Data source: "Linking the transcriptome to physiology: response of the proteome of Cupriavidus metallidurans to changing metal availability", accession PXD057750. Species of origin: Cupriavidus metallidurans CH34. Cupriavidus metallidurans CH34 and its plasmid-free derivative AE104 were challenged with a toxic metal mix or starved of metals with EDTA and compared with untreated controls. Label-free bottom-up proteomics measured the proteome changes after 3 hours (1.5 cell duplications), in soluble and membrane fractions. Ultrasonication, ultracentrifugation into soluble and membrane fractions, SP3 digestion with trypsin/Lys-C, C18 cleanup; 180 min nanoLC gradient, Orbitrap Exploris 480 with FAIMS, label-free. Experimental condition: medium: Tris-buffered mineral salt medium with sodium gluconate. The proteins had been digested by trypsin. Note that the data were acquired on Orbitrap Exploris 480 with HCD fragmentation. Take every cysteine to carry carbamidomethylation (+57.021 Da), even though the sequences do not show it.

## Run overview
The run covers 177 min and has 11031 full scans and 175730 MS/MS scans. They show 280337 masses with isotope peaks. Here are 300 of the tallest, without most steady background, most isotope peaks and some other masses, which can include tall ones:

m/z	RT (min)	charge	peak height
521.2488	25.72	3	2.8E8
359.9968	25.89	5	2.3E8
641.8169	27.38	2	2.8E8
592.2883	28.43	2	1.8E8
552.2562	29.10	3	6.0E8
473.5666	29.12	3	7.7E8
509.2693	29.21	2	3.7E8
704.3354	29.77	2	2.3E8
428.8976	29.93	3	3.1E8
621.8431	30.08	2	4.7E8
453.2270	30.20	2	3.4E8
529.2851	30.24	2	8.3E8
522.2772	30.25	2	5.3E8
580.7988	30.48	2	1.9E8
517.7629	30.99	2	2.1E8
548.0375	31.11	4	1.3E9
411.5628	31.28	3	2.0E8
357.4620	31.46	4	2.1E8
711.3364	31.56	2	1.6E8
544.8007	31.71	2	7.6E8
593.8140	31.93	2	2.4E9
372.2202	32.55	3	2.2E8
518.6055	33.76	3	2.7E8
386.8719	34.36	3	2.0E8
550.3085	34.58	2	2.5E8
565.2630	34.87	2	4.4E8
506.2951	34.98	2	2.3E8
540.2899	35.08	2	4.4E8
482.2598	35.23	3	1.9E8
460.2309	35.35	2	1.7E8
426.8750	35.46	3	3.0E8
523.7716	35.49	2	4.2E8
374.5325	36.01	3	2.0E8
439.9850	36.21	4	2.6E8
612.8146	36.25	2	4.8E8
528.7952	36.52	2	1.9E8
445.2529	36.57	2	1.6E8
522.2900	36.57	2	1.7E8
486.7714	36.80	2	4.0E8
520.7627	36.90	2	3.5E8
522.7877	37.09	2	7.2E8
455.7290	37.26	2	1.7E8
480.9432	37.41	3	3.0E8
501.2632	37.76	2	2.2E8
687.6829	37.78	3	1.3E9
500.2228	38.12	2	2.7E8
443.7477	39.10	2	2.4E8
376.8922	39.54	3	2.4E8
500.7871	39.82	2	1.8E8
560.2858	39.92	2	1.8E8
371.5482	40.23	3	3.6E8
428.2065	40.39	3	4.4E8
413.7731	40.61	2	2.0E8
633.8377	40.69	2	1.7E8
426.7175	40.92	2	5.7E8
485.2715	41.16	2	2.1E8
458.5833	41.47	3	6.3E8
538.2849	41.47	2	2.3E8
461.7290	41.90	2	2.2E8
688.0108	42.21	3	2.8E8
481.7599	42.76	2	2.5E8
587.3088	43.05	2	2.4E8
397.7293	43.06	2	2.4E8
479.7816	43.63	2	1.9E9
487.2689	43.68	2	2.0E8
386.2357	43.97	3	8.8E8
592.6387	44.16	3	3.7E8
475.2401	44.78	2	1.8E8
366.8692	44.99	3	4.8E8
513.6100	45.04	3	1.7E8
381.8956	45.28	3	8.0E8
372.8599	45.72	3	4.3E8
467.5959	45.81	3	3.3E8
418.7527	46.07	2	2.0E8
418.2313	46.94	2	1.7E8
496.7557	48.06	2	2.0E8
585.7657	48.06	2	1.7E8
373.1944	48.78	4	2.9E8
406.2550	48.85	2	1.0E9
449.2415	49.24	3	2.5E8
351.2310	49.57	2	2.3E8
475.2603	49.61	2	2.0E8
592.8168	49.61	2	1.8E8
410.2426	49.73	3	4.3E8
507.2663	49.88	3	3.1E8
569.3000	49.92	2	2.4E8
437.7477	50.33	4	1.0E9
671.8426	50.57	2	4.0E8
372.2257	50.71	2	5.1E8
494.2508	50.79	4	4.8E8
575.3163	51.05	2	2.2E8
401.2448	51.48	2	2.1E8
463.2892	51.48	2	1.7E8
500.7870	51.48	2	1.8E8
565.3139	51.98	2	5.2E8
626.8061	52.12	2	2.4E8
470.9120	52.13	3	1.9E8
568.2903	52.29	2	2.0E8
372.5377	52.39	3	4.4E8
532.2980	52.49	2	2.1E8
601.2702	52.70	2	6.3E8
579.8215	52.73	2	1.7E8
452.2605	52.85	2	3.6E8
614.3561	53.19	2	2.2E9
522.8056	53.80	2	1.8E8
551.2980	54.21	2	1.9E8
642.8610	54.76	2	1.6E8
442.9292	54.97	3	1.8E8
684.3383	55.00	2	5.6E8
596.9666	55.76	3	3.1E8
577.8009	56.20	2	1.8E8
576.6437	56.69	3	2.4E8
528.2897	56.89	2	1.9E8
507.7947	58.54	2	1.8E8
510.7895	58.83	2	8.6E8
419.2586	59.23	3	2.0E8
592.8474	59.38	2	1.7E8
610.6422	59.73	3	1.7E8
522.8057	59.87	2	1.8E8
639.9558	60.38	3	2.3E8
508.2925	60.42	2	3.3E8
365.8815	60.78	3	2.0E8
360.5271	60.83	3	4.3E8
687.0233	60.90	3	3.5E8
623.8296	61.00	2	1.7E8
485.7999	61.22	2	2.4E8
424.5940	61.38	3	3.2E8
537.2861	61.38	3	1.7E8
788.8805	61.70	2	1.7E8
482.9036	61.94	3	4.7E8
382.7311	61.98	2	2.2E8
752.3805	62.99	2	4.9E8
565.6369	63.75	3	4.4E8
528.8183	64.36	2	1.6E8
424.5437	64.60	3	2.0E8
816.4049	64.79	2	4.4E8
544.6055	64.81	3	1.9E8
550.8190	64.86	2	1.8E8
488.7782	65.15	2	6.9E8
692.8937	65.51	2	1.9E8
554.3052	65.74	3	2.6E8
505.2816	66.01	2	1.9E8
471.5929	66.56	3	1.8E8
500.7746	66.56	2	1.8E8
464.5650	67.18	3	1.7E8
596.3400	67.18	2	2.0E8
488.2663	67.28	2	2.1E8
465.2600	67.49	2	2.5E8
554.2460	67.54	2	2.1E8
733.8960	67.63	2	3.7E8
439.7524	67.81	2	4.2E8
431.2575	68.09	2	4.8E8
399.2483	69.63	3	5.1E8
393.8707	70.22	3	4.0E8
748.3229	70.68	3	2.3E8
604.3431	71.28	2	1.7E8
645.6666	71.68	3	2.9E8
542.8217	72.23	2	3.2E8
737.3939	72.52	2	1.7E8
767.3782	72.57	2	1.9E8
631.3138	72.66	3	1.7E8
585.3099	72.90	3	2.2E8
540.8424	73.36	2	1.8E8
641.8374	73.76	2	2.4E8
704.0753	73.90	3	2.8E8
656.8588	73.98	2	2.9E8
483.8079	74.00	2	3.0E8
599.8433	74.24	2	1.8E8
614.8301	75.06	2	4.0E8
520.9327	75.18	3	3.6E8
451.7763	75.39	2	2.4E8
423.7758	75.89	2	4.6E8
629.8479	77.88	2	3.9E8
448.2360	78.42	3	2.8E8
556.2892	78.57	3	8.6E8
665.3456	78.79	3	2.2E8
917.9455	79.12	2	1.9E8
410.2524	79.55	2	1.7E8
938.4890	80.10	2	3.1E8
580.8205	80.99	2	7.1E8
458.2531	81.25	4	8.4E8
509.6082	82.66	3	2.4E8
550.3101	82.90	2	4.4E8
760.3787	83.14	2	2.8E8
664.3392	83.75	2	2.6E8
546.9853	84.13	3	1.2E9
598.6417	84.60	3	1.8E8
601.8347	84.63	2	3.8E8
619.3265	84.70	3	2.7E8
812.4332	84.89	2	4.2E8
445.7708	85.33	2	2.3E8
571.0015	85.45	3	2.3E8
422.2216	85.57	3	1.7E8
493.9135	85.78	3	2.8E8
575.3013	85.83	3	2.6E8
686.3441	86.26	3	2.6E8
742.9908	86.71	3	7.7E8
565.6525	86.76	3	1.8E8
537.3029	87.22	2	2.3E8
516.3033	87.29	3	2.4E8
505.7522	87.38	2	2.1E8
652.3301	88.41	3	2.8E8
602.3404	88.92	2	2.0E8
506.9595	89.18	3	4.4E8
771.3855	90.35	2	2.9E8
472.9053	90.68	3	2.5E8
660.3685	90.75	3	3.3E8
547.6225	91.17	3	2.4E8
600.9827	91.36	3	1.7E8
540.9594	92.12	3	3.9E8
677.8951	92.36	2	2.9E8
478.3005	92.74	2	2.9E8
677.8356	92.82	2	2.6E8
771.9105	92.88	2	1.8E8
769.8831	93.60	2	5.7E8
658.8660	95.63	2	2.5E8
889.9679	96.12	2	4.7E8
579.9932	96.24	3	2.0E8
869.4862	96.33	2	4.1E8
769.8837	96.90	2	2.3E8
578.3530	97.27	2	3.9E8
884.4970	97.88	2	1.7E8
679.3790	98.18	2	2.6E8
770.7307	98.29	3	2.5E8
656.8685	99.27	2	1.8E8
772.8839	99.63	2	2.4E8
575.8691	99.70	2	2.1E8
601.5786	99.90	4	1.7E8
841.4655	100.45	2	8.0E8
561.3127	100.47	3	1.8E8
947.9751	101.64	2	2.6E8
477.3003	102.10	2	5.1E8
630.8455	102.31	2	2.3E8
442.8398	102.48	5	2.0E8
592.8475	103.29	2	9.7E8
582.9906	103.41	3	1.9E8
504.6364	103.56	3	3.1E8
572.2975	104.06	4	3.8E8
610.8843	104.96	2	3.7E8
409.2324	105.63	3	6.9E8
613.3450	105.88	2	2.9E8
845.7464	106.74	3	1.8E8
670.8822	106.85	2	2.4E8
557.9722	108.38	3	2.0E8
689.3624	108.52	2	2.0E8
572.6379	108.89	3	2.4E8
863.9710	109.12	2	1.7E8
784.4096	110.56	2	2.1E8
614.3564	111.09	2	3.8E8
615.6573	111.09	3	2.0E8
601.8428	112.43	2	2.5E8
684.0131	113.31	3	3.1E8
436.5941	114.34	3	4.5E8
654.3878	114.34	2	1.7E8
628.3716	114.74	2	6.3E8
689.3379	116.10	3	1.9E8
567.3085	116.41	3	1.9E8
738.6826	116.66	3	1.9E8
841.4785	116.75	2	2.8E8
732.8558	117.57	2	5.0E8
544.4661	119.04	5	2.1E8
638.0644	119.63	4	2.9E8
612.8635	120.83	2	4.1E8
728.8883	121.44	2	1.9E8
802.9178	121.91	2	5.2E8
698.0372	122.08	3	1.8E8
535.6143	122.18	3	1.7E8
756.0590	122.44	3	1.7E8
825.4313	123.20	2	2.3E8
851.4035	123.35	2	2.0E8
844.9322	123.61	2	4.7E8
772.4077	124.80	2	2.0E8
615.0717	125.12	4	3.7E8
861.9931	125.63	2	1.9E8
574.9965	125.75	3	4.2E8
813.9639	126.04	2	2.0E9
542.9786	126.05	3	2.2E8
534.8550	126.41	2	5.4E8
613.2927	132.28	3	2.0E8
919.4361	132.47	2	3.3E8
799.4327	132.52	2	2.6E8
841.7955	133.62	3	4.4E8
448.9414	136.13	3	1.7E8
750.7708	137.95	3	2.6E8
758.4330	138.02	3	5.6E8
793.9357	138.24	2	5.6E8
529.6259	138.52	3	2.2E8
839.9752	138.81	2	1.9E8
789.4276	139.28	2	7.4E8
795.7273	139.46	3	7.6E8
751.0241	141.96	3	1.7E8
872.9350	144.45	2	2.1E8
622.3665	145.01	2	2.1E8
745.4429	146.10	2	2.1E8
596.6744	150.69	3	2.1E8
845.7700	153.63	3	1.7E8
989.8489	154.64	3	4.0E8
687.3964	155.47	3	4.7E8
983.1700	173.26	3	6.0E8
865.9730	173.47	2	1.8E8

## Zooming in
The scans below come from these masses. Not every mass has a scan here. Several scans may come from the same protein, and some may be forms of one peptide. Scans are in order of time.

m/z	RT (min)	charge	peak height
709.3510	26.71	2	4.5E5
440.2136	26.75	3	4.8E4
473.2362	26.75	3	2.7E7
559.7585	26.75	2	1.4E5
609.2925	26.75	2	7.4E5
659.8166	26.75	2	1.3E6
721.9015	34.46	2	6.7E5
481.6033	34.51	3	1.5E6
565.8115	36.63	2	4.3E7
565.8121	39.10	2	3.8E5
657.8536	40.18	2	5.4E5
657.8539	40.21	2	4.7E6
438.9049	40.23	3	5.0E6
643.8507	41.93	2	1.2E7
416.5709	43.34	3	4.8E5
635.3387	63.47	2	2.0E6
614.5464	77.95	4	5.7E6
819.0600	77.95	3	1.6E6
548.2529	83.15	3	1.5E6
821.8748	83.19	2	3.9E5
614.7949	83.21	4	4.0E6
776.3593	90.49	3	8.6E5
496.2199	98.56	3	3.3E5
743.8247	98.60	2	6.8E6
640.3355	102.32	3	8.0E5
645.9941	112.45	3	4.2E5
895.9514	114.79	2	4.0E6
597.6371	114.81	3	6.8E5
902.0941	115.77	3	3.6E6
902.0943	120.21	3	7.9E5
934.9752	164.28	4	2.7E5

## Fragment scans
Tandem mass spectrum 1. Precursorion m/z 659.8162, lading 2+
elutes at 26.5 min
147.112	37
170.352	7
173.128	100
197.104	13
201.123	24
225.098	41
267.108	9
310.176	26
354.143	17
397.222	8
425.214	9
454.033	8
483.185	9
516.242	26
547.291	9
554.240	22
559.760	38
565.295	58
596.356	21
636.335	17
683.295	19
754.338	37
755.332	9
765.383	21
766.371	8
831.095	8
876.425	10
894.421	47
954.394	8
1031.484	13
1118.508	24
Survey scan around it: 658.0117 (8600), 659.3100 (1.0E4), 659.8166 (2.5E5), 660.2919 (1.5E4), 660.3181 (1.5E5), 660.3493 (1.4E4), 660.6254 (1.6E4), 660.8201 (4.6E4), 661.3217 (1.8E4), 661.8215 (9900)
Marked peaks: 147.112 is y1 | 173.128 is a2 | 197.104 is int. SH-CO | 201.123 is b2 | 225.098 is int. SH | 267.108 is int. HE | 310.176 is y2 | 354.143 is int. SHE | 397.222 is a4 | 425.214 is b4 | 483.185 is int. SHEE | 516.242 is y9 2+ | 547.291 is y5-H2O | 559.760 is y10 2+ | 565.295 is y5 | 636.335 is y6 | 683.295 is b6 | 754.338 is b7 | 765.383 is y7 | 894.421 is y8 | 1031.484 is y9 | 1118.508 is y10
Likeliest peptide: TVSHEEAPGTYK - 99%
Protein: Osmotically inducible protein (OsmC-like) (Rmet_3616, Q1LH88)

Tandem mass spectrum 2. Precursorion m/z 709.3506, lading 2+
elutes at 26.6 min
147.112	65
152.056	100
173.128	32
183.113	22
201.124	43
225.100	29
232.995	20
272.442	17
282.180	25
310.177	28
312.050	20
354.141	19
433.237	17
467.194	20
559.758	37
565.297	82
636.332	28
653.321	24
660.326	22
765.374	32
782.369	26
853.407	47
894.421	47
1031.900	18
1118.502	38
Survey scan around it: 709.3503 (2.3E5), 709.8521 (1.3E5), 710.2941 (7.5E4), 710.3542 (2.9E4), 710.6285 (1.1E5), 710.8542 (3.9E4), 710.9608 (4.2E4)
Compared with scan 1, the neutral mass is about 99.07 Da heavier. The peaks in common include that scan's y1, y2, y5, y6, y7, y8, y10 and y10 2+. Shifted by that mass: scan 1's b6 to 782.369 (b7 here), b7 to 853.407 (b8 here).
Marked peaks: 147.112 is y1 | 173.128 is a2 | 183.113 is b2-H2O | 201.124 is b2 | 225.100 is int. SH | 282.180 is b3-H2O | 310.177 is y2 | 354.141 is int. SHE | 559.758 is y10 2+ | 565.297 is y5 | 636.332 is y6 | 653.321 is b6 | 765.374 is y7 | 782.369 is b7 | 853.407 is b8 | 894.421 is y8 | 1118.502 is y10
Likeliest peptide: VTVSHEEAPGTYK - 99%
Protein: Osmotically inducible protein (OsmC-like) (Rmet_3616, Q1LH88)

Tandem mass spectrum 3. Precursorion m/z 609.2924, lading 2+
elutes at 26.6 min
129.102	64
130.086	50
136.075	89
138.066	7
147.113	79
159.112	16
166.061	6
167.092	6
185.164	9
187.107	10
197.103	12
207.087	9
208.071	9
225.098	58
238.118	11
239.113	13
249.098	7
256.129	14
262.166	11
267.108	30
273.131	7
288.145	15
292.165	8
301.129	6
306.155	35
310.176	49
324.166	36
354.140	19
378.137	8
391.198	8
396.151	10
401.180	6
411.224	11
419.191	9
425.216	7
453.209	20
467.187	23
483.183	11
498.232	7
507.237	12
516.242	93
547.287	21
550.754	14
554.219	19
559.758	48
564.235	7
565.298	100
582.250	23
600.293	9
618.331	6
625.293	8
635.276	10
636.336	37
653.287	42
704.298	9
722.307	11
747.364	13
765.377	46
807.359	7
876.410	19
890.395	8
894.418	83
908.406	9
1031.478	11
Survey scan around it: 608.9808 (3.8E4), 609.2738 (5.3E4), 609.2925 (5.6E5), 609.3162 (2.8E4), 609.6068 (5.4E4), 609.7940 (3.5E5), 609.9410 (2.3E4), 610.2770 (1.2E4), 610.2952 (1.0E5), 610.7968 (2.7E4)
Against scan 1, the neutral mass is about 101.05 Da lighter. The two peak together, so the shorter may have broken off the longer in the ion source. Shared peaks include scan 1's y2, y5, y6, y7, y8, y9, y9 2+ and y10 2+. Moved by the same mass: scan 1's b4 to 324.166 (b3 here), b6 to 582.250 (b5 here), b7 to 653.287 (b6 here).
Marked peaks: 129.102 is y1-H2O | 130.086 is y1-NH3 | 136.075 is imm Y | 147.113 is y1 | 159.112 is a2 | 187.107 is b2 | 197.103 is int. SH-CO | 207.087 is int. SH-H2O | 225.098 is int. SH | 238.118 is int. PGT-H2O | 239.113 is int. HE-CO | 249.098 is int. HE-H2O | 256.129 is int. PGT | 267.108 is int. HE | 292.165 is y2-H2O | 306.155 is b3-H2O | 310.176 is y2 | 324.166 is b3 | 354.140 is int. SHE | 378.137 is int. HEE-H2O | 396.151 is int. HEE | 411.224 is y3 | 419.191 is int. PGTY | 425.216 is a4 | 453.209 is b4 | 467.187 is int. HEEA | 483.183 is int. SHEE | 507.237 is y9-H2O 2+ | 516.242 is y9 2+ | 547.287 is y5-H2O | 550.754 is y10-H2O 2+ | 559.758 is y10 2+ | 564.235 is b5-H2O | 565.298 is y5 | 582.250 is b5 | 600.293 is precursor-H2O 2+ | 625.293 is a6 | 635.276 is b6-H2O | 636.336 is y6 | 653.287 is b6 | 747.364 is y7-H2O | 765.377 is y7 | 807.359 is b8 | 876.410 is y8-H2O | 890.395 is b9-H2O | 894.418 is y8 | 908.406 is b9 | 1031.478 is y9
Likeliest peptide: VSHEEAPGTYK - 99%
Protein: Osmotically inducible protein (OsmC-like) (Rmet_3616, Q1LH88)

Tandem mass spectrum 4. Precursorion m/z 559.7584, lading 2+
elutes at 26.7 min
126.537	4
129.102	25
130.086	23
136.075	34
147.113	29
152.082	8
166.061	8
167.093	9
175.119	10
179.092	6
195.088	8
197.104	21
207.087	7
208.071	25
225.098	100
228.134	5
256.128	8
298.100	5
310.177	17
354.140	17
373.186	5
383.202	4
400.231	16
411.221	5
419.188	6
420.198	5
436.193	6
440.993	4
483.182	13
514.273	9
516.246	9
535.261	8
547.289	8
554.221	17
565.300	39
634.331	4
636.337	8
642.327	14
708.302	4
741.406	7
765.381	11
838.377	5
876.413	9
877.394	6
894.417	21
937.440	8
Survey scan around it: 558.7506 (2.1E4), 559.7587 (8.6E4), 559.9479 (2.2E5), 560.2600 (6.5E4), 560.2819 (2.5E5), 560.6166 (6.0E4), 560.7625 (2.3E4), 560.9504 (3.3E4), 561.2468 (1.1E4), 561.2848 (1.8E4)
Relative to scan 3, this peptide measures about 99.07 Da lighter. The two peak together, so the shorter may have broken off the longer in the ion source. Shared peaks include that scan's y1, y2, y3, y5, y6, y7, y8 and y9 2+. Moved by the same mass: that scan's b3 to 225.098 (b2 here), b4 to 354.140 (b3 here), b5 to 483.182 (b4 here), b6 to 554.221 (b5 here), b8 to 708.302 (b7 here).
Marked peaks: 129.102 is y1-H2O | 130.086 is y1-NH3 | 136.075 is imm Y | 147.113 is y1 | 197.104 is a2 | 207.087 is b2-H2O | 225.098 is b2 | 256.128 is int. PGT | 310.177 is y2 | 354.140 is b3 | 411.221 is y3 | 483.182 is b4 | 516.246 is y9 2+ | 547.289 is y5-H2O | 554.221 is b5 | 565.300 is y5 | 636.337 is y6 | 708.302 is b7 | 765.381 is y7 | 876.413 is y8-H2O | 877.394 is y8-NH3 | 894.417 is y8
Likeliest peptide: SHEEAPGTYK - 99%
Protein: Osmotically inducible protein (OsmC-like) (Rmet_3616, Q1LH88)

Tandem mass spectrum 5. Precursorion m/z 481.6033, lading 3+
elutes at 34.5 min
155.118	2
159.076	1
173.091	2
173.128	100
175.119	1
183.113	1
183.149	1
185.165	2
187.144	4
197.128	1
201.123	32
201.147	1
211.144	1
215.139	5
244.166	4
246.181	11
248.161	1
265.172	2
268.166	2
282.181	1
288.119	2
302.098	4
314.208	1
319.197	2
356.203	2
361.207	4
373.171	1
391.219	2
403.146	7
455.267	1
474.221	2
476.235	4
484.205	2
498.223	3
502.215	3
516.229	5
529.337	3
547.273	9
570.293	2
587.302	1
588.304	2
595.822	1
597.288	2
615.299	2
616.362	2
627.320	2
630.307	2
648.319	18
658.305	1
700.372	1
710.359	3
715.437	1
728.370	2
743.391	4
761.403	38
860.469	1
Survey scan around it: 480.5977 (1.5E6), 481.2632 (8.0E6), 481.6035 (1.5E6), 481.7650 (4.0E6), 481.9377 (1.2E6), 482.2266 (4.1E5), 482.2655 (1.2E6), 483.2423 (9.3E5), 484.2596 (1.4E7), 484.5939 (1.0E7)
Marked peaks: 248.161 is y2 | 265.172 is y5 2+ | 319.197 is y3 | 356.203 is b3 | 455.267 is b4 | 529.337 is y5 | 570.293 is b5 | 616.362 is y6 | 627.320 is b6 | 700.372 is a7 | 710.359 is b7-H2O | 715.437 is y7 | 728.370 is b7
Likeliest peptide: RQAVDGTVSPIATK - 90%
Protein: Surface antigen domain-containing protein (Rmet_4756, Q1LE08)
Likely interfering peptide: TVLTADDVK [z=2] - 201.123 is b2 | 246.181 is y2 | 314.208 is b3 | 361.207 is y3 | 476.235 is y4 | 547.273 is y5 | 648.319 is y6 | 761.403 is y7 | 860.469 is y8

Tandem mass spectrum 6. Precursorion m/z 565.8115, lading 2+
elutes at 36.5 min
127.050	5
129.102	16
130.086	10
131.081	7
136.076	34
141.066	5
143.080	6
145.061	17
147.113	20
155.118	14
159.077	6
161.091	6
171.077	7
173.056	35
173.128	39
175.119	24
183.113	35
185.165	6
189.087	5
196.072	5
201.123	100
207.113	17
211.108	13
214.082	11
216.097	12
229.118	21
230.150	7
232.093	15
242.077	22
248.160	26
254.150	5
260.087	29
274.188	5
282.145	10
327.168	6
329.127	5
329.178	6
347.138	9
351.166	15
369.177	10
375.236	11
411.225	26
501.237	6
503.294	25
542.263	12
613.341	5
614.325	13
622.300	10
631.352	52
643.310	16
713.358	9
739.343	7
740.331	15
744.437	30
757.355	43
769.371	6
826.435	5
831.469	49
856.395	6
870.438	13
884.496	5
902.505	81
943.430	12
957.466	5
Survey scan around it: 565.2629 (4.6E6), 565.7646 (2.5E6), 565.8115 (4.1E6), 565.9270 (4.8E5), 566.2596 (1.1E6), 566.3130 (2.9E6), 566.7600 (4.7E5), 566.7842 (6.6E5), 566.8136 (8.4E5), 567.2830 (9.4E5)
Marked peaks: 131.081 is int. AS-CO | 141.066 is int. AS-H2O | 159.077 is int. AS | 175.119 is y1 | 201.123 is a2 | 211.108 is b2-H2O | 229.118 is b2 | 274.188 is y2 | 282.145 is b3-H2O | 369.177 is b4-H2O | 375.236 is y3 | 503.294 is y4 | 613.341 is y5-H2O | 614.325 is y5-NH3 | 631.352 is y5 | 744.437 is y6 | 831.469 is y7 | 884.496 is y8-H2O | 902.505 is y8
Likeliest peptide: EVASLQQTVR - 99%
Protein: Surface antigen domain-containing protein (Rmet_4756, Q1LE08)
Likely interfering peptide: DGSINTMYTK [z=2] - 147.113 is y1 | 173.056 is b2 | 248.160 is y2 | 260.087 is b3 | 411.225 is y3 | 542.263 is y4 | 643.310 is y5 | 757.355 is y6 | 870.438 is y7 | 957.466 is y8

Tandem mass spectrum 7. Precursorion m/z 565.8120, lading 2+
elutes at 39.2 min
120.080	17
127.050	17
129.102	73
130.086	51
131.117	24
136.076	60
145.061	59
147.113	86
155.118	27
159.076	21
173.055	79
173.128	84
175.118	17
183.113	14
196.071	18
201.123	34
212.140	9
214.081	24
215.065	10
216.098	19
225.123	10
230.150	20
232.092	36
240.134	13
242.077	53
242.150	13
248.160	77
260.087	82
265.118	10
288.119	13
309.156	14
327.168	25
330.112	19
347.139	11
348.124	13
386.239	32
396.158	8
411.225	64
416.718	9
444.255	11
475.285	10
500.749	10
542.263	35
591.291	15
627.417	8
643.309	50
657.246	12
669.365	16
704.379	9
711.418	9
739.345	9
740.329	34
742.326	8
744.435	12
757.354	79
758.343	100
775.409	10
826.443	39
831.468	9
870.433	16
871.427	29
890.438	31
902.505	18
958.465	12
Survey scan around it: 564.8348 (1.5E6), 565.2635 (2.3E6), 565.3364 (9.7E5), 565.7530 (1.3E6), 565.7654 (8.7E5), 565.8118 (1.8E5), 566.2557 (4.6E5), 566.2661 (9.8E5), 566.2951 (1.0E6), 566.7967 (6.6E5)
Same precursor as scan 6, but 3 min later. Recurring here: scan 6's y1, y6, y7 and y8.
Marked peaks: 175.118 is y1 | 201.123 is a2 | 744.435 is y6 | 831.468 is y7 | 902.505 is y8
Likeliest peptide: EVASLQQTVR - 90%
Protein: Surface antigen domain-containing protein (Rmet_4756, Q1LE08)
Likely interfering peptide: DGSINTMYTK [z=2] - 147.113 is y1 | 173.055 is b2 | 248.160 is y2 | 260.087 is b3 | 411.225 is y3 | 542.263 is y4 | 643.309 is y5 | 757.354 is y6 | 870.433 is y7

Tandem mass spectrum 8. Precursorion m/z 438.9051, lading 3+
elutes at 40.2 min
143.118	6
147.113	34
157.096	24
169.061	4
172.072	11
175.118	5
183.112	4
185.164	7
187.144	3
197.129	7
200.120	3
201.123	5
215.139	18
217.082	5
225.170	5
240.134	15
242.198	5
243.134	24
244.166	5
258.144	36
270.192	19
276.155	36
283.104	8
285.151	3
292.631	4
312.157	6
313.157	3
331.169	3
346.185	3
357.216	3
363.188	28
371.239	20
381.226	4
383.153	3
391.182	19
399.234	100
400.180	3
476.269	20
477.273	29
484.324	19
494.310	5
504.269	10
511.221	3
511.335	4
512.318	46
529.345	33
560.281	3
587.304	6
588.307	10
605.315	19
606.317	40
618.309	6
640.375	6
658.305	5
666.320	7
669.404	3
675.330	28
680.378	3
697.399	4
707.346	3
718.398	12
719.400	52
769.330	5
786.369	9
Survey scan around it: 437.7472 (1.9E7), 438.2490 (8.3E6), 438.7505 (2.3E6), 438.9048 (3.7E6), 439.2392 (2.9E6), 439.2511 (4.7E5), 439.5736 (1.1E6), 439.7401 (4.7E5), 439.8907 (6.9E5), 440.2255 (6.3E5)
Marked peaks: 147.113 is y1 | 172.072 is int. GN | 200.120 is b3 2+ | 215.139 is int. LE-CO | 242.198 is a2 | 243.134 is int. LE | 258.144 is y2-H2O | 270.192 is b2 | 276.155 is y2 | 371.239 is a3 | 381.226 is b3-H2O | 391.182 is y3 | 399.234 is b3 | 400.180 is int. GNLD | 484.324 is a4 | 494.310 is b4-H2O | 504.269 is y4 | 512.318 is b4 | 618.309 is y5 | 640.375 is b5 | 658.305 is y6-NH3 | 669.404 is a6 | 675.330 is y6 | 680.378 is b6-NH3 | 697.399 is b6 | 786.369 is y7-NH3
Likeliest peptide: RLELQGNLDEK - 99%
Protein: Osmotically inducible protein (OsmC-like) (Rmet_3616, Q1LH88)
Likely interfering peptide: GVIEISEK [z=2] - 157.096 is b2 | 363.188 is y3 | 476.269 is y4 | 605.315 is y5 | 718.398 is y6

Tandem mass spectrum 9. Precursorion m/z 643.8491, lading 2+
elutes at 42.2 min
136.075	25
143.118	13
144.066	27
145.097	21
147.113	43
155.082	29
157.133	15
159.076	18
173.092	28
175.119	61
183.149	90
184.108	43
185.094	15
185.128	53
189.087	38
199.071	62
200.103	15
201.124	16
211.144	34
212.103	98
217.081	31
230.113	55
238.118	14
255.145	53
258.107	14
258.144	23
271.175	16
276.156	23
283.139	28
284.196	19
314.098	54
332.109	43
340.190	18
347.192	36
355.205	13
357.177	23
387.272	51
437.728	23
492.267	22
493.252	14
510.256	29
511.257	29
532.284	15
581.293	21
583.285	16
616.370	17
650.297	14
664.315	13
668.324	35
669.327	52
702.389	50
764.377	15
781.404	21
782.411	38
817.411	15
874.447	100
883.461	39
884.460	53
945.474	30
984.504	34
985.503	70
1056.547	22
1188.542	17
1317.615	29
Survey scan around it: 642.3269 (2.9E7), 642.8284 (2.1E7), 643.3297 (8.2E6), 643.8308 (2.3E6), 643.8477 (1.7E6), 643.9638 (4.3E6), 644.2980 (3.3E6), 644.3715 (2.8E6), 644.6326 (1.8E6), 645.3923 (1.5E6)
Marked peaks: 147.113 is y1 | 200.103 is b2 | 271.175 is a3 | 616.370 is y6
Likeliest peptide: QAVDGTVSPIATK - 50%
Protein: Surface antigen domain-containing protein (Rmet_4756, Q1LE08), if the peptide is right

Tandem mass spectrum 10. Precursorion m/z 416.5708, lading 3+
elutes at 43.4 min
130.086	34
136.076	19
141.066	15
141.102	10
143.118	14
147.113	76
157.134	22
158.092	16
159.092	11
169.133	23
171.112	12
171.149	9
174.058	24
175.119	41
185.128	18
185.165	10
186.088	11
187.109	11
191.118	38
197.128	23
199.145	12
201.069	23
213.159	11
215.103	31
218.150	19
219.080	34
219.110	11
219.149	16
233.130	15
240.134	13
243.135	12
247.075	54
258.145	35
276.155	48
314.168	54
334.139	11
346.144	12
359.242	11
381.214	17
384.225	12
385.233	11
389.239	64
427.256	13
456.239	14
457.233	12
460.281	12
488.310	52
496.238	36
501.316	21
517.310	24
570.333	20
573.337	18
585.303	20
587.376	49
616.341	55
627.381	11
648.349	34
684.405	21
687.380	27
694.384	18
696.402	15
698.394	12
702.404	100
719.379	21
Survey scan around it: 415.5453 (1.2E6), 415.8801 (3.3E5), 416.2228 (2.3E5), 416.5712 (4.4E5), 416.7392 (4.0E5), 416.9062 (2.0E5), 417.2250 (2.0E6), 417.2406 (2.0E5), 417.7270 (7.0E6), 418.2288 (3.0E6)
Marked peaks: no assignments
Likeliest peptide: no confident match

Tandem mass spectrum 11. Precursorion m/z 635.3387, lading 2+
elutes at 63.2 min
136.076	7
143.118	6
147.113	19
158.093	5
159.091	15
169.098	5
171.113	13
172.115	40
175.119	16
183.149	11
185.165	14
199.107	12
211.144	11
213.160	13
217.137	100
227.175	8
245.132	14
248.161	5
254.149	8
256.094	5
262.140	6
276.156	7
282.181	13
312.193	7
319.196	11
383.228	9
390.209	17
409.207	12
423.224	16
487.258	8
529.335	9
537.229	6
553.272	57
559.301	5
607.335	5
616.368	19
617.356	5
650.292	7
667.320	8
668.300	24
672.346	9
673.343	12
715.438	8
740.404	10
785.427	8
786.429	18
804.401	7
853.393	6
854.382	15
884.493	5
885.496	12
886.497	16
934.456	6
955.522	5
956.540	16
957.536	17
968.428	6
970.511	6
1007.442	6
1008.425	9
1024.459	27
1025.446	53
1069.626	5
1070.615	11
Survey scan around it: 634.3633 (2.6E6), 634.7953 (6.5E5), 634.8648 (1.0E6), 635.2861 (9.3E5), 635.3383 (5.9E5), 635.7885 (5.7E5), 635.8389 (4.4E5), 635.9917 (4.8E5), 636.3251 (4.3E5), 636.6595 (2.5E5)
Compared with scan 5, this peptide measures about 173.13 Da lighter. Recurring here: scan 5's y2, y3, y5, y6 and y7.
Marked peaks: 147.113 is y1 | 248.161 is y2 | 254.149 is a3 | 319.196 is y3 | 529.335 is y5 | 537.229 is b6-H2O | 616.368 is y6 | 715.438 is y7 | 934.456 is b10-NH3
Likeliest peptide: [Gln->pyro-Glu]-QAVDGTVSPIATK - 90%
Protein: Surface antigen domain-containing protein (Rmet_4756, Q1LE08)
Likely interfering peptide: TPLAVINAPASGR [z=2] - 175.119 is y1 | 199.107 is b2 | 312.193 is b3 | 383.228 is b4 | 390.209 is y4 | 672.346 is y7 | 785.427 is y8 | 884.493 is y9

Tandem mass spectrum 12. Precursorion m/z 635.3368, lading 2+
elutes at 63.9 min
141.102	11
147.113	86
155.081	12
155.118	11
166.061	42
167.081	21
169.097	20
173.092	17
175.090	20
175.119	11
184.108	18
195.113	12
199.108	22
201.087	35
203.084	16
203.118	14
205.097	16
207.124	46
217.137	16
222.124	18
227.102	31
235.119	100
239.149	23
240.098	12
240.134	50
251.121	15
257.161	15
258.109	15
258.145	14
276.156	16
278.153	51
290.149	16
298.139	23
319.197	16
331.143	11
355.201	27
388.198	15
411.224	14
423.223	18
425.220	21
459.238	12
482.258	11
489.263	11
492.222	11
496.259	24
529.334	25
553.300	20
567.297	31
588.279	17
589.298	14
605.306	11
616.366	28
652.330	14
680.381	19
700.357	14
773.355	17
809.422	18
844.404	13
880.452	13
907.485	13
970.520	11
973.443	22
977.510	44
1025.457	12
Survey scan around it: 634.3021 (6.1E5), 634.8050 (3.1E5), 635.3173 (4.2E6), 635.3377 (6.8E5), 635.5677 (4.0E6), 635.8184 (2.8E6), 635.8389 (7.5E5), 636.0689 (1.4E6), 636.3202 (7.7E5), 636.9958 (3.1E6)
Same precursor as scan 11. Recurring here: that scan's y1, y3, y5 and y6.
Marked peaks: 147.113 is y1 | 155.081 is a2 | 319.197 is y3 | 529.334 is y5 | 616.366 is y6 | 970.520 is y10-H2O
Likeliest peptide: [Gln->pyro-Glu]-QAVDGTVSPIATK - 90%
Protein: Surface antigen domain-containing protein (Rmet_4756, Q1LE08)
Likely interfering peptide: KQMAEQGAEPHPEKPAELAAFMK [z=4] - 257.161 is b2 | 278.153 is y2 | 388.198 is b3 | 425.220 is y3 | 459.238 is b4 | 496.259 is y4 | 567.297 is y5 | 588.279 is b5 | 680.381 is y6 | 809.422 is y7 | 844.404 is b8 | 973.443 is b9 | 977.510 is y9

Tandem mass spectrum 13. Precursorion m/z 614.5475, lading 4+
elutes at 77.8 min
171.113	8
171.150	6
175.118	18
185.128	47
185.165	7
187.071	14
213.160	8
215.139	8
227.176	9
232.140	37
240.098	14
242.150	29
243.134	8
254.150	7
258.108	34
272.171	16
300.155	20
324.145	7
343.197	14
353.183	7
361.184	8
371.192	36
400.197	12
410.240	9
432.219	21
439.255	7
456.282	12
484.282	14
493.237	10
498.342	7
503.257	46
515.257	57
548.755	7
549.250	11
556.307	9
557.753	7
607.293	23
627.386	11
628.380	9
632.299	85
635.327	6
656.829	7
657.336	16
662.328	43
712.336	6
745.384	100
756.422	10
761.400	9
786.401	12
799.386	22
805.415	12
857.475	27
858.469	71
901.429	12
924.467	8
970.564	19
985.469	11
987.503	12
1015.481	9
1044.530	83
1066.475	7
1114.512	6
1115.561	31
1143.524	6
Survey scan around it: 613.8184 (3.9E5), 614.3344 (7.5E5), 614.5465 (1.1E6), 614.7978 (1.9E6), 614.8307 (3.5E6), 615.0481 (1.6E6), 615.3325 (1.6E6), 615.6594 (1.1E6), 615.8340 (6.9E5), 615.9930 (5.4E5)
Marked peaks: 175.118 is y1 | 232.140 is y2 | 361.184 is y3 | 400.197 is y7 2+ | 410.240 is b4-NH3 | 493.237 is y8 2+ | 515.257 is y5 | 548.755 is y9-H2O 2+ | 549.250 is y9-NH3 2+ | 556.307 is b5 | 557.753 is y9 2+ | 607.293 is y10 2+ | 656.829 is y11 2+ | 662.328 is y6 | 712.336 is y12-NH3 2+ | 786.401 is b7 | 799.386 is y7 | 901.429 is b8 | 985.469 is y8 | 1015.481 is b9 | 1114.512 is y9 | 1143.524 is b10
Likeliest peptide: KALNETEDNQVVEWHFPGEGR - 99%
Protein: Surface antigen domain-containing protein (Rmet_4756, Q1LE08)
Likely interfering peptide: LAGELLEAAEGR [z=2] - 185.128 is b2 | 242.150 is b3 | 371.192 is b4 | 432.219 is y4 | 484.282 is b5 | 503.257 is y5 | 632.299 is y6 | 745.384 is y7 | 858.469 is y8 | 1044.530 is y10

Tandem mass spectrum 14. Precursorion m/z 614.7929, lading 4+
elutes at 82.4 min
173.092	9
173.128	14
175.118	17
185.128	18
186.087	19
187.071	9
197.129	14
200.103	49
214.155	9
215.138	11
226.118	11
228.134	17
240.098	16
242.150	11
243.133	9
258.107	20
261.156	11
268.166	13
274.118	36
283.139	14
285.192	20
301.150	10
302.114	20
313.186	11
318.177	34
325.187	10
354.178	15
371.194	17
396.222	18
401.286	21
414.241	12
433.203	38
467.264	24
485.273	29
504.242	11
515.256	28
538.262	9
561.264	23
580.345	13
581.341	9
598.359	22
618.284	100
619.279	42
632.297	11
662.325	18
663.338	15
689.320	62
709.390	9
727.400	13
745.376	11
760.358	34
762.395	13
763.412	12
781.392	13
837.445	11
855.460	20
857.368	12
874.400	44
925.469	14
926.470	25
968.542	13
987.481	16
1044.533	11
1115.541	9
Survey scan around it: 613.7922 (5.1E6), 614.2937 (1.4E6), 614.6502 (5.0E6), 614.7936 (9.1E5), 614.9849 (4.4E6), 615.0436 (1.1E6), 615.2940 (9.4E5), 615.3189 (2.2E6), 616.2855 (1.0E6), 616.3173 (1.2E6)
Marked peaks: no assignments
Likeliest peptide: unknown

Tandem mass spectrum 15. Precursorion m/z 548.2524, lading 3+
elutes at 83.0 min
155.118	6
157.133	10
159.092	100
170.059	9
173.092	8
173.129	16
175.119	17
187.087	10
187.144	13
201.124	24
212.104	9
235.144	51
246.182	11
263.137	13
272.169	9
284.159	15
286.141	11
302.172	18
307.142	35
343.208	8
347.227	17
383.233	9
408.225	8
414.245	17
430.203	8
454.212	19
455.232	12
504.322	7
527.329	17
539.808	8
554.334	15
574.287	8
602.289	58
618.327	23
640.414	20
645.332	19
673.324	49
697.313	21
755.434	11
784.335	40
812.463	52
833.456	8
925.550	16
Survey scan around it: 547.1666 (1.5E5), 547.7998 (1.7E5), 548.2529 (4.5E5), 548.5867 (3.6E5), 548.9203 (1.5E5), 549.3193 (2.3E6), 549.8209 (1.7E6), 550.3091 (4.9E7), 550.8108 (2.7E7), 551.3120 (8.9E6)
Marked peaks: 159.092 is imm W | 173.092 is int. AT | 307.142 is y2 | 430.203 is b8 2+ | 454.212 is y3 | 455.232 is b5-H2O | 602.289 is b6 | 645.332 is a7 | 673.324 is b7 | 697.313 is y5 | 784.335 is y6
Likeliest peptide: RGSATEAWSGWFCK - 90%
Protein: Surface antigen domain-containing protein (Rmet_4756, Q1LE08)

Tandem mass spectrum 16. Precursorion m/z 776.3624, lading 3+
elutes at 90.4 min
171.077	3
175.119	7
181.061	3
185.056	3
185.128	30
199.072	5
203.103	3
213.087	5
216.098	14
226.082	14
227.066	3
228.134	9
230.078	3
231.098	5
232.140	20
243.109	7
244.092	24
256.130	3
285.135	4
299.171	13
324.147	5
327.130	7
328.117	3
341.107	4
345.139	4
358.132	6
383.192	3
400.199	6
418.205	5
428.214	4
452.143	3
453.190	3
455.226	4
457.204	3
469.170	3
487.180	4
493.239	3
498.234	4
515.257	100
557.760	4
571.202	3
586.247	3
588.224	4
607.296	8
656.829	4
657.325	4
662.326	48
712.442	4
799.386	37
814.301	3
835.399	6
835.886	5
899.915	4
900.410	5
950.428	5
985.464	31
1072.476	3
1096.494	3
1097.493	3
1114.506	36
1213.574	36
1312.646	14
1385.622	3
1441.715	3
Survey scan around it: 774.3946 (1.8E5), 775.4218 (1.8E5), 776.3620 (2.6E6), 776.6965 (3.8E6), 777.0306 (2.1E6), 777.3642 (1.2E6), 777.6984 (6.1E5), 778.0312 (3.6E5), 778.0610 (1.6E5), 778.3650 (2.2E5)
Compared with scan 13, this peptide measures about 128.10 Da lighter. Shared peaks include that scan's y6, y7, y7 2+, y8, y8 2+, y9 2+, y10 2+ and y11 2+. Shifted by that mass: scan 13's b5 to 428.214 (b4 here).
Marked peaks: 175.119 is y1 | 185.128 is b2 | 203.103 is int. ET-CO | 213.087 is int. ET-H2O | 216.098 is int. NE-CO | 226.082 is int. NE-H2O | 228.134 is int. LN | 230.078 is int. DN | 231.098 is int. ET | 232.140 is y2 | 243.109 is int. NQ | 244.092 is int. NE | 285.135 is int. HF | 299.171 is b3 | 324.147 is int. WH | 327.130 is int. NET-H2O | 345.139 is int. NET | 400.199 is y7 2+ | 418.205 is y4 | 428.214 is b4 | 453.190 is int. EWH | 457.204 is int. DNQV | 487.180 is int. EDNQ | 493.239 is y8 2+ | 498.234 is y5-NH3 | 515.257 is y5 | 557.760 is y9 2+ | 607.296 is y10 2+ | 656.829 is y11 2+ | 657.325 is y11 2+ M+1 | 662.326 is y6 | 799.386 is y7 | 835.399 is y14 2+ | 899.915 is y15 2+ | 900.410 is y15 2+ M+1 | 950.428 is y16 2+ | 985.464 is y8 | 1096.494 is b10-H2O | 1097.493 is b10-NH3 | 1114.506 is b10 | 1213.574 is b11 | 1312.646 is y11
Likeliest peptide: ALNETEDNQVVEWHFPGEGR - 99%
Protein: Surface antigen domain-containing protein (Rmet_4756, Q1LE08)

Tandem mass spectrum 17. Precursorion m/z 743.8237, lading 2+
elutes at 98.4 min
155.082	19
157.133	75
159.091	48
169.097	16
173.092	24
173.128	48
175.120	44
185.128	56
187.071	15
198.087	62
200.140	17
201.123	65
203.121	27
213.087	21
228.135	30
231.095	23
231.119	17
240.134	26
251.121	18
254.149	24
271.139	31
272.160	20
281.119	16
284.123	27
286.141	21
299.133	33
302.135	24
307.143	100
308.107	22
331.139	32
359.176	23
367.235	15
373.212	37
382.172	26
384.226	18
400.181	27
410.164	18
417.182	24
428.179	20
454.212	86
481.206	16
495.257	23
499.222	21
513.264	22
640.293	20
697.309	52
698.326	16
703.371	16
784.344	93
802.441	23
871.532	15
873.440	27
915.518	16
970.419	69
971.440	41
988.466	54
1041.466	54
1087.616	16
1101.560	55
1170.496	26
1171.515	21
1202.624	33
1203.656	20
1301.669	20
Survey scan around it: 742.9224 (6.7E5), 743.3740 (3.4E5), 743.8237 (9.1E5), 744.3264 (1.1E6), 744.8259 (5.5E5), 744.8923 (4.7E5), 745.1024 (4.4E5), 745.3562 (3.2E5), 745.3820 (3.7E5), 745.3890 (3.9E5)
Compared with scan 15, the neutral mass is about 156.10 Da lighter. Recurring here: scan 15's y2, y3, y5 and y6.
Marked peaks: 159.091 is imm W | 198.087 is b3-H2O | 284.123 is int. ATE-H2O | 299.133 is b4-H2O | 302.135 is int. ATE | 307.143 is y2 | 331.139 is int. WSG | 428.179 is b5-H2O | 454.212 is y3 | 499.222 is b6-H2O | 640.293 is y4 | 697.309 is y5 | 784.344 is y6 | 970.419 is y7 | 1041.466 is y8 | 1170.496 is y9
Likeliest peptide: GSATEAWSGWFCK - 99%
Protein: Surface antigen domain-containing protein (Rmet_4756, Q1LE08)

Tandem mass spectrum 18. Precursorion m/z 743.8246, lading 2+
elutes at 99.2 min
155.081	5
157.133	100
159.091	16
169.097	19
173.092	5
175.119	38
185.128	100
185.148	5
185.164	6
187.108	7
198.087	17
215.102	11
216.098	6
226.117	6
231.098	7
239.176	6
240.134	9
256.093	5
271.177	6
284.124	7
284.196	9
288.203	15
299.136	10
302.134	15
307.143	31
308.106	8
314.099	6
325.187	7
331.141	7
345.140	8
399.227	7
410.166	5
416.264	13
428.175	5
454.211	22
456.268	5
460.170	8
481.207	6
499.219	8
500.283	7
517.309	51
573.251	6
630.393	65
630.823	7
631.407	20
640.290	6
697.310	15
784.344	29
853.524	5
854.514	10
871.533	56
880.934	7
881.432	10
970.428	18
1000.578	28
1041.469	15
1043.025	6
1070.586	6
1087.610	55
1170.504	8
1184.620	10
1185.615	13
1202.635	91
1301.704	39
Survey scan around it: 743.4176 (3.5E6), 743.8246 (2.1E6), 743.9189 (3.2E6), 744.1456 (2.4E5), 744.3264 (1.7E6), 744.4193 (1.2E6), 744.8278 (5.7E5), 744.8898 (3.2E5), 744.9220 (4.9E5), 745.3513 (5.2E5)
Same precursor as scan 17. Recurring here: that scan's y2, y3, y4, y5, y6, y7, y8 and y9.
Marked peaks: 159.091 is imm W | 198.087 is b3-H2O | 216.098 is b3 | 299.136 is b4-H2O | 307.143 is y2 | 428.175 is b5-H2O | 454.211 is y3 | 499.219 is b6-H2O | 640.290 is y4 | 697.310 is y5 | 784.344 is y6 | 970.428 is y7 | 1041.469 is y8 | 1170.504 is y9
Likeliest peptide: GSATEAWSGWFCK - 99%
Protein: Surface antigen domain-containing protein (Rmet_4756, Q1LE08)
Likely interfering peptide: ALVDSEQIITQLR [z=2] - 175.119 is y1 | 185.128 is b2 | 284.196 is b3 | 288.203 is y2 | 416.264 is y3 | 517.309 is y4 | 630.393 is y5 | 871.533 is y7 | 1000.578 is y8 | 1087.610 is y9 | 1202.635 is y10 | 1301.704 is y11

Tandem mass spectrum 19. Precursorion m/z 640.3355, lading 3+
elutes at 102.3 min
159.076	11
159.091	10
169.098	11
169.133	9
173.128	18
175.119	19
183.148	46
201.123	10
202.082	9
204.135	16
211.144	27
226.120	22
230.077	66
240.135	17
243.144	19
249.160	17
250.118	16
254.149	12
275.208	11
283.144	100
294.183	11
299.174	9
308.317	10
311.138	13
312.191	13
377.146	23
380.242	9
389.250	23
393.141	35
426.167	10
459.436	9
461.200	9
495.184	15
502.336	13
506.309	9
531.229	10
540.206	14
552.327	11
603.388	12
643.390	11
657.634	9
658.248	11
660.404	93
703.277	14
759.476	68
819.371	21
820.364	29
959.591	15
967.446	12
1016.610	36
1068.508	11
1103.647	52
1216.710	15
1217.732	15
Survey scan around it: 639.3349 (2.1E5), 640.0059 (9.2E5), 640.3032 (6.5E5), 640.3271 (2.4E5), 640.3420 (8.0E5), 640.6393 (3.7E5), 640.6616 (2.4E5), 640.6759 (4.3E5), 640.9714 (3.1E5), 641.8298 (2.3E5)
Marked peaks: 159.076 is int. GT | 173.128 is int. LS-CO | 201.123 is int. LS | 202.082 is int. DN-CO | 230.077 is int. DN | 243.144 is int. NK | 275.208 is y2 | 283.144 is a2 | 311.138 is b2 | 377.146 is int. FDN | 380.242 is y7 2+ | 389.250 is y3 | 393.141 is int. DNY | 426.167 is b3 | 502.336 is y4 | 540.206 is b4 | 552.327 is y11 2+ | 603.388 is y5 | 643.390 is y6-NH3 | 660.404 is y6 | 703.277 is b5 | 759.476 is y7 | 959.591 is y9 | 1016.610 is y10 | 1103.647 is y11 | 1216.710 is y12
Likeliest peptide: YFDNYLSGSIVGTLNKK - 99%
Protein: Surface antigen domain-containing protein (Rmet_4756, Q1LE08)

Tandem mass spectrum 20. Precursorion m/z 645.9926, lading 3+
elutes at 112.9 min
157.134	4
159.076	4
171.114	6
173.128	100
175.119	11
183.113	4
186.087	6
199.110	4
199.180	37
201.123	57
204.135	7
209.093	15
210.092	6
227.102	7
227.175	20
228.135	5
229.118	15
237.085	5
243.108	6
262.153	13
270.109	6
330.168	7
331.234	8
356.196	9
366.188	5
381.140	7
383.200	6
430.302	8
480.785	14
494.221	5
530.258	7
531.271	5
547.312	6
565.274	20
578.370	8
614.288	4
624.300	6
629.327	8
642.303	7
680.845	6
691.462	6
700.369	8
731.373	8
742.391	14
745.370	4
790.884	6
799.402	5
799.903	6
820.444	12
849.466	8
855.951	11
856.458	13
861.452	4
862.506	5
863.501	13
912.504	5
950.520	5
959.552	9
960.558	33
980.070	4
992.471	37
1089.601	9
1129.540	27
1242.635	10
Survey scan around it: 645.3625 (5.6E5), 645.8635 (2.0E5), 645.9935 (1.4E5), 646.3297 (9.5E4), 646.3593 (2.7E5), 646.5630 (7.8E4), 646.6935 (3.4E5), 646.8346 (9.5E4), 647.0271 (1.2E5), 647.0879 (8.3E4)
Marked peaks: no assignments
Likeliest peptide: not identified
Several fragments fit a peptide of similar m/z: TVEPGDLFVALK [z=2] - 201.123 is b2 | 330.168 is b3 | 331.234 is y3 | 430.302 is y4 | 862.506 is y8 | 959.552 is y9

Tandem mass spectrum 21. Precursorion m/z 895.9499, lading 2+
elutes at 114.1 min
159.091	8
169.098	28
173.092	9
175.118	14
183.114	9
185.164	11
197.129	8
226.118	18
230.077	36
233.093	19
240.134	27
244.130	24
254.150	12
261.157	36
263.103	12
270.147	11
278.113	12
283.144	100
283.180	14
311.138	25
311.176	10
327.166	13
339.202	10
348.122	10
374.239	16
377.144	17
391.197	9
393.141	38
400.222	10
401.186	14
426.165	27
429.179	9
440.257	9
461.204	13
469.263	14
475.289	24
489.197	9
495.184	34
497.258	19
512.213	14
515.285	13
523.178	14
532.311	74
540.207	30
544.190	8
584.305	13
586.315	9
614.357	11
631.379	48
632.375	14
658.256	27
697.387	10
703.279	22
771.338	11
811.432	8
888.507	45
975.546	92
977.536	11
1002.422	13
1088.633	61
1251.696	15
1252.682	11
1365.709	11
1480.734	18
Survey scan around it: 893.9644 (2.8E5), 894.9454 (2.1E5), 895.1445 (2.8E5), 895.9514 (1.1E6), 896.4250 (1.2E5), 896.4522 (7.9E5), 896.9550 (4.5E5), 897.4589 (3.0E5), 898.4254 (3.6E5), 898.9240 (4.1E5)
Against scan 19, this peptide measures about 128.10 Da lighter. Shared peaks include that scan's b2, b3, b4 and b5. Moved by the same mass: scan 19's y3 to 261.157 (y2 here), y4 to 374.239 (y3 here), y5 to 475.289 (y4 here), y6 to 532.311 (y5 here), y7 to 631.379 (y6 here).
Marked peaks: 230.077 is int. DN | 244.130 is y2-NH3 | 261.157 is y2 | 263.103 is int. FD | 278.113 is int. NY | 283.144 is a2 | 311.138 is b2 | 374.239 is y3 | 377.144 is int. FDN | 391.197 is int. NYL | 393.141 is int. DNY | 426.165 is b3 | 475.289 is y4 | 512.213 is a4 | 515.285 is y5-NH3 | 523.178 is b4-NH3 | 532.311 is y5 | 540.207 is b4 | 614.357 is y6-NH3 | 631.379 is y6 | 703.279 is b5 | 888.507 is y9 | 975.546 is y10 | 1088.633 is y11 | 1251.696 is y12
Likeliest peptide: YFDNYLSGSIVGTLNK - 99%
Protein: Surface antigen domain-containing protein (Rmet_4756, Q1LE08)

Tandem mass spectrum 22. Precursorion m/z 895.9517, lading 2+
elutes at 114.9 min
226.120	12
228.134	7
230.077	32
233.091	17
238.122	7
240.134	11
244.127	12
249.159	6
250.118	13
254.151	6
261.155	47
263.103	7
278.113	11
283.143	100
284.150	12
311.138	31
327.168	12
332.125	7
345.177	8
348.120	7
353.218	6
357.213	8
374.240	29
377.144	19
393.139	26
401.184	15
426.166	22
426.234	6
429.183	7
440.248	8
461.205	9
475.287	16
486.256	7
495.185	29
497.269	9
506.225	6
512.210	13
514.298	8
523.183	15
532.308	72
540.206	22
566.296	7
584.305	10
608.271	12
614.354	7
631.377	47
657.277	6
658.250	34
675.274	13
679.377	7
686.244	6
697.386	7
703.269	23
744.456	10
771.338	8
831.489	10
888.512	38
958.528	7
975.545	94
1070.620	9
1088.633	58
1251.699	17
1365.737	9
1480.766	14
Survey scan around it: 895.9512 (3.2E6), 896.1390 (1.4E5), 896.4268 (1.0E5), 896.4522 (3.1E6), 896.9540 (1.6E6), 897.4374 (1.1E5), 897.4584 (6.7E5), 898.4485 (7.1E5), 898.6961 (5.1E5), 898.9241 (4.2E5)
Same precursor as scan 21. Recurring here: that scan's y3, y4, y5, y6, y9, y10, y11 and y12.
Marked peaks: 228.134 is int. LN | 230.077 is int. DN | 244.127 is y2-NH3 | 250.118 is int. NY-CO | 261.155 is y2 | 263.103 is int. FD | 278.113 is int. NY | 283.143 is a2 | 311.138 is b2 | 345.177 is int. LSGS | 357.213 is y3-NH3 | 374.240 is y3 | 377.144 is int. FDN | 393.139 is int. DNY | 426.166 is b3 | 475.287 is y4 | 506.225 is int. DNYL | 512.210 is a4 | 514.298 is y5-H2O | 523.183 is b4-NH3 | 532.308 is y5 | 540.206 is b4 | 614.354 is y6-NH3 | 631.377 is y6 | 675.274 is a5 | 686.244 is b5-NH3 | 703.269 is b5 | 744.456 is y7 | 831.489 is y8 | 888.512 is y9 | 958.528 is y10-NH3 | 975.545 is y10 | 1070.620 is y11-H2O | 1088.633 is y11 | 1251.699 is y12 | 1365.737 is y13 | 1480.766 is y14
Likeliest peptide: YFDNYLSGSIVGTLNK - 99%
Protein: Surface antigen domain-containing protein (Rmet_4756, Q1LE08)

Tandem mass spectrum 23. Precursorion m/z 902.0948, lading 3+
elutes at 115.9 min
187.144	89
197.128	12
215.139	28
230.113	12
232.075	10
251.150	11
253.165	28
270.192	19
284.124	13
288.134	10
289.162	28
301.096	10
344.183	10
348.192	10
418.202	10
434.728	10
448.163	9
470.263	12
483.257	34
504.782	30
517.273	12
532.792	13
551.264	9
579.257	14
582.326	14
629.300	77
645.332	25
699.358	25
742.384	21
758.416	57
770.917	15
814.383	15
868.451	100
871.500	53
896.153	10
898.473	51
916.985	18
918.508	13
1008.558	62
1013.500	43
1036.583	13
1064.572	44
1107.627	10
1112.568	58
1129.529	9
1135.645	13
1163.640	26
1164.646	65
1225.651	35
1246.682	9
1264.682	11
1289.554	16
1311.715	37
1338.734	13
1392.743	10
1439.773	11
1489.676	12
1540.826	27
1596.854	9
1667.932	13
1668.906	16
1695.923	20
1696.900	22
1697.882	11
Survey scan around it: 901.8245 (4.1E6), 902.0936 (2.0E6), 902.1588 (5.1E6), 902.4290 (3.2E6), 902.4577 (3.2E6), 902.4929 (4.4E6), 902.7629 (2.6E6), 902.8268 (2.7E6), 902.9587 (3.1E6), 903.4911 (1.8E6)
Marked peaks: 187.144 is a2 | 197.128 is b2-H2O | 215.139 is b2 | 230.113 is int. GTA | 344.183 is b3 | 699.358 is y6 | 814.383 is y7 | 868.451 is b8-H2O | 1129.529 is y10 | 1289.554 is y11 | 1489.676 is y13
Likeliest peptide: TIEATWLANSGASLCDLSN[Deamidated]GTAHWK - 90%
Protein: Osmotically inducible protein (OsmC-like) (Rmet_3616, Q1LH88)

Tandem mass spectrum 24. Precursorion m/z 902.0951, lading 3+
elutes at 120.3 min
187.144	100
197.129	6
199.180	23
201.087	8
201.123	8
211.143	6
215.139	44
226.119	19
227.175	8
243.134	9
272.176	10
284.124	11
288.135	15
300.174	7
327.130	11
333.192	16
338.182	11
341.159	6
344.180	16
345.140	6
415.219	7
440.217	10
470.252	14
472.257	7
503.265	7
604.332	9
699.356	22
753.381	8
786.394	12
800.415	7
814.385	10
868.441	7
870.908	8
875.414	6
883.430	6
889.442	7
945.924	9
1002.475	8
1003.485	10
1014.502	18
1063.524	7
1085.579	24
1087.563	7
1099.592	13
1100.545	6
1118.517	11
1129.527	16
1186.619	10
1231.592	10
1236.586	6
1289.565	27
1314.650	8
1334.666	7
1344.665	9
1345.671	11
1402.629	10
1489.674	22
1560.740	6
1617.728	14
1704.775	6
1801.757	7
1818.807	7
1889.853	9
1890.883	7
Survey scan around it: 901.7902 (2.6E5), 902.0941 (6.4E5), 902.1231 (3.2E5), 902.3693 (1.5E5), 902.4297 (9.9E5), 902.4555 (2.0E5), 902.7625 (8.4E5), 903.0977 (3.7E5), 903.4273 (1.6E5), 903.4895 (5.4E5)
Same precursor as scan 23, but 4 min later. The peaks in common include that scan's b2, b3, y6, y7, y10, y11 and y13.
Marked peaks: 187.144 is a2 | 197.129 is b2-H2O | 201.087 is int. EA | 201.123 is int. SL | 215.139 is b2 | 243.134 is int. IE | 288.135 is int. TW | 333.192 is y2 | 344.180 is b3 | 345.140 is int. N[Deamidated]GTA | 415.219 is b4 | 470.252 is y3 | 472.257 is int. ATWL | 699.356 is y6 | 814.385 is y7 | 1014.502 is y9 | 1129.527 is y10 | 1236.586 is y23-H2O 2+ | 1289.565 is y11 | 1402.629 is y12 | 1489.674 is y13 | 1617.728 is y15 | 1704.775 is y16 | 1801.757 is y17-NH3 | 1818.807 is y17 | 1889.853 is y18 | 1890.883 is b18
Likeliest peptide: TIEATWLANSGASLCDLSN[Deamidated]GTAHWK - 99%
Protein: Osmotically inducible protein (OsmC-like) (Rmet_3616, Q1LH88)

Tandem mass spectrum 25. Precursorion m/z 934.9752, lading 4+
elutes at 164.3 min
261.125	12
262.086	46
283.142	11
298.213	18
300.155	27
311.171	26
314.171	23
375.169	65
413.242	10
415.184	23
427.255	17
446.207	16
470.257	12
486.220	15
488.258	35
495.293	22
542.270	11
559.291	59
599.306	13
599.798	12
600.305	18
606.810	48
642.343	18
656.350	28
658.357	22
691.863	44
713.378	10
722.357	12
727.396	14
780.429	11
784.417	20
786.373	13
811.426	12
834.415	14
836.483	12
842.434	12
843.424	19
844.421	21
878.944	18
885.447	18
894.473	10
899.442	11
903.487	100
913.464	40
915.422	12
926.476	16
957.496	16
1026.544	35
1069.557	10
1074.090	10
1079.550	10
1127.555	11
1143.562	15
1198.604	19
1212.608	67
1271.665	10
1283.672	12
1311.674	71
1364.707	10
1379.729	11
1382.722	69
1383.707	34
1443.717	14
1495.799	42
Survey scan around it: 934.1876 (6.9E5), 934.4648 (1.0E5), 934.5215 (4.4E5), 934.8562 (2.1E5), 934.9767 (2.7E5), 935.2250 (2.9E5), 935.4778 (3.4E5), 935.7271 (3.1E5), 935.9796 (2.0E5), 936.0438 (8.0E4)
Marked peaks: 300.155 is b3 | 415.184 is b4 | 486.220 is b5 | 656.350 is y11 2+ | 691.863 is y12 2+ | 727.396 is y13 2+ | 836.483 is y7 | 1311.674 is y11 | 1364.707 is y12-H2O | 1382.722 is y12
Likeliest peptide: ADLDAPAGDATLPNPHDLLDSALAACTTLTLQIYAK - 60%
Protein: Osmotically inducible protein (OsmC-like) (Rmet_3616, Q1LH88), if the peptide is right

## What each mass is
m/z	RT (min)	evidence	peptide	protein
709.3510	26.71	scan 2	VTVSHEEAPGTYK	Osmotically inducible protein (OsmC-like) (Q1LH88)
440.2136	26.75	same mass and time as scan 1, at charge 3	TVSHEEAPGTYK	Osmotically inducible protein (OsmC-like) (Q1LH88)
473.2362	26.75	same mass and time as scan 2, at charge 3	VTVSHEEAPGTYK	Osmotically inducible protein (OsmC-like) (Q1LH88)
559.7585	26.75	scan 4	SHEEAPGTYK	Osmotically inducible protein (OsmC-like) (Q1LH88)
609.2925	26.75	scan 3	VSHEEAPGTYK	Osmotically inducible protein (OsmC-like) (Q1LH88)
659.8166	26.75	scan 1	TVSHEEAPGTYK	Osmotically inducible protein (OsmC-like) (Q1LH88)
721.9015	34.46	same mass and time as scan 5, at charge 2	RQAVDGTVSPIATK	Surface antigen domain-containing protein (Q1LE08)
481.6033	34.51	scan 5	RQAVDGTVSPIATK	Surface antigen domain-containing protein (Q1LE08)
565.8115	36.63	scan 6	EVASLQQTVR	Surface antigen domain-containing protein (Q1LE08)
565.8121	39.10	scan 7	EVASLQQTVR	Surface antigen domain-containing protein (Q1LE08)
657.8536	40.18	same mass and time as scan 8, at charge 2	RLELQGNLDEK	Osmotically inducible protein (OsmC-like) (Q1LH88)
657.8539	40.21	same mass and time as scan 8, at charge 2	RLELQGNLDEK	Osmotically inducible protein (OsmC-like) (Q1LH88)
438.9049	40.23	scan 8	RLELQGNLDEK	Osmotically inducible protein (OsmC-like) (Q1LH88)
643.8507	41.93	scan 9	QAVDGTVSPIATK (uncertain)	Surface antigen domain-containing protein (Q1LE08), if the peptide is right
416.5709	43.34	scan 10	unassigned	-
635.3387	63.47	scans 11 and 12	[Gln->pyro-Glu]-QAVDGTVSPIATK	Surface antigen domain-containing protein (Q1LE08)
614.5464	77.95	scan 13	KALNETEDNQVVEWHFPGEGR	Surface antigen domain-containing protein (Q1LE08)
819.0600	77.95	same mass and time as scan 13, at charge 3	KALNETEDNQVVEWHFPGEGR	Surface antigen domain-containing protein (Q1LE08)
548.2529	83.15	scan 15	RGSATEAWSGWFCK	Surface antigen domain-containing protein (Q1LE08)
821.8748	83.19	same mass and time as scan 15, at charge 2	RGSATEAWSGWFCK	Surface antigen domain-containing protein (Q1LE08)
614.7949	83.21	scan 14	unassigned	-
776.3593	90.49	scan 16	ALNETEDNQVVEWHFPGEGR	Surface antigen domain-containing protein (Q1LE08)
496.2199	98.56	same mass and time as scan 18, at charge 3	GSATEAWSGWFCK	Surface antigen domain-containing protein (Q1LE08)
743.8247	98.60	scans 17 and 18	GSATEAWSGWFCK	Surface antigen domain-containing protein (Q1LE08)
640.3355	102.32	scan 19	YFDNYLSGSIVGTLNKK	Surface antigen domain-containing protein (Q1LE08)
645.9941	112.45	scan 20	unassigned	-
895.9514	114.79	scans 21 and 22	YFDNYLSGSIVGTLNK	Surface antigen domain-containing protein (Q1LE08)
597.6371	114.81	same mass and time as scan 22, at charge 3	YFDNYLSGSIVGTLNK	Surface antigen domain-containing protein (Q1LE08)
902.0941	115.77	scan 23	TIEATWLANSGASLCDLSN[Deamidated]GTAHWK	Osmotically inducible protein (OsmC-like) (Q1LH88)
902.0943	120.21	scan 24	TIEATWLANSGASLCDLSN[Deamidated]GTAHWK	Osmotically inducible protein (OsmC-like) (Q1LH88)
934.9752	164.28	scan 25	ADLDAPAGDATLPNPHDLLDSALAACTTLTLQIYAK (uncertain)	Osmotically inducible protein (OsmC-like) (Q1LH88), if the peptide is right

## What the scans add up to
- Scans 1, 2, 3, 4, 8, 23 and 24: 6 peptides of Osmotically inducible protein (OsmC-like) (Rmet_3616, Q1LH88). These scans cover residues 2-26, 73-85 and 89-99 of its 129 residues. Scan 25 may belong here too.
- Scans 5, 6, 7, 11, 12, 13, 15, 16, 17, 18, 19, 21 and 22: 9 peptides of Surface antigen domain-containing protein (Rmet_4756, Q1LE08). These scans cover residues 30-91 and 107-120 of its 133 residues. Scan 9 may belong here too.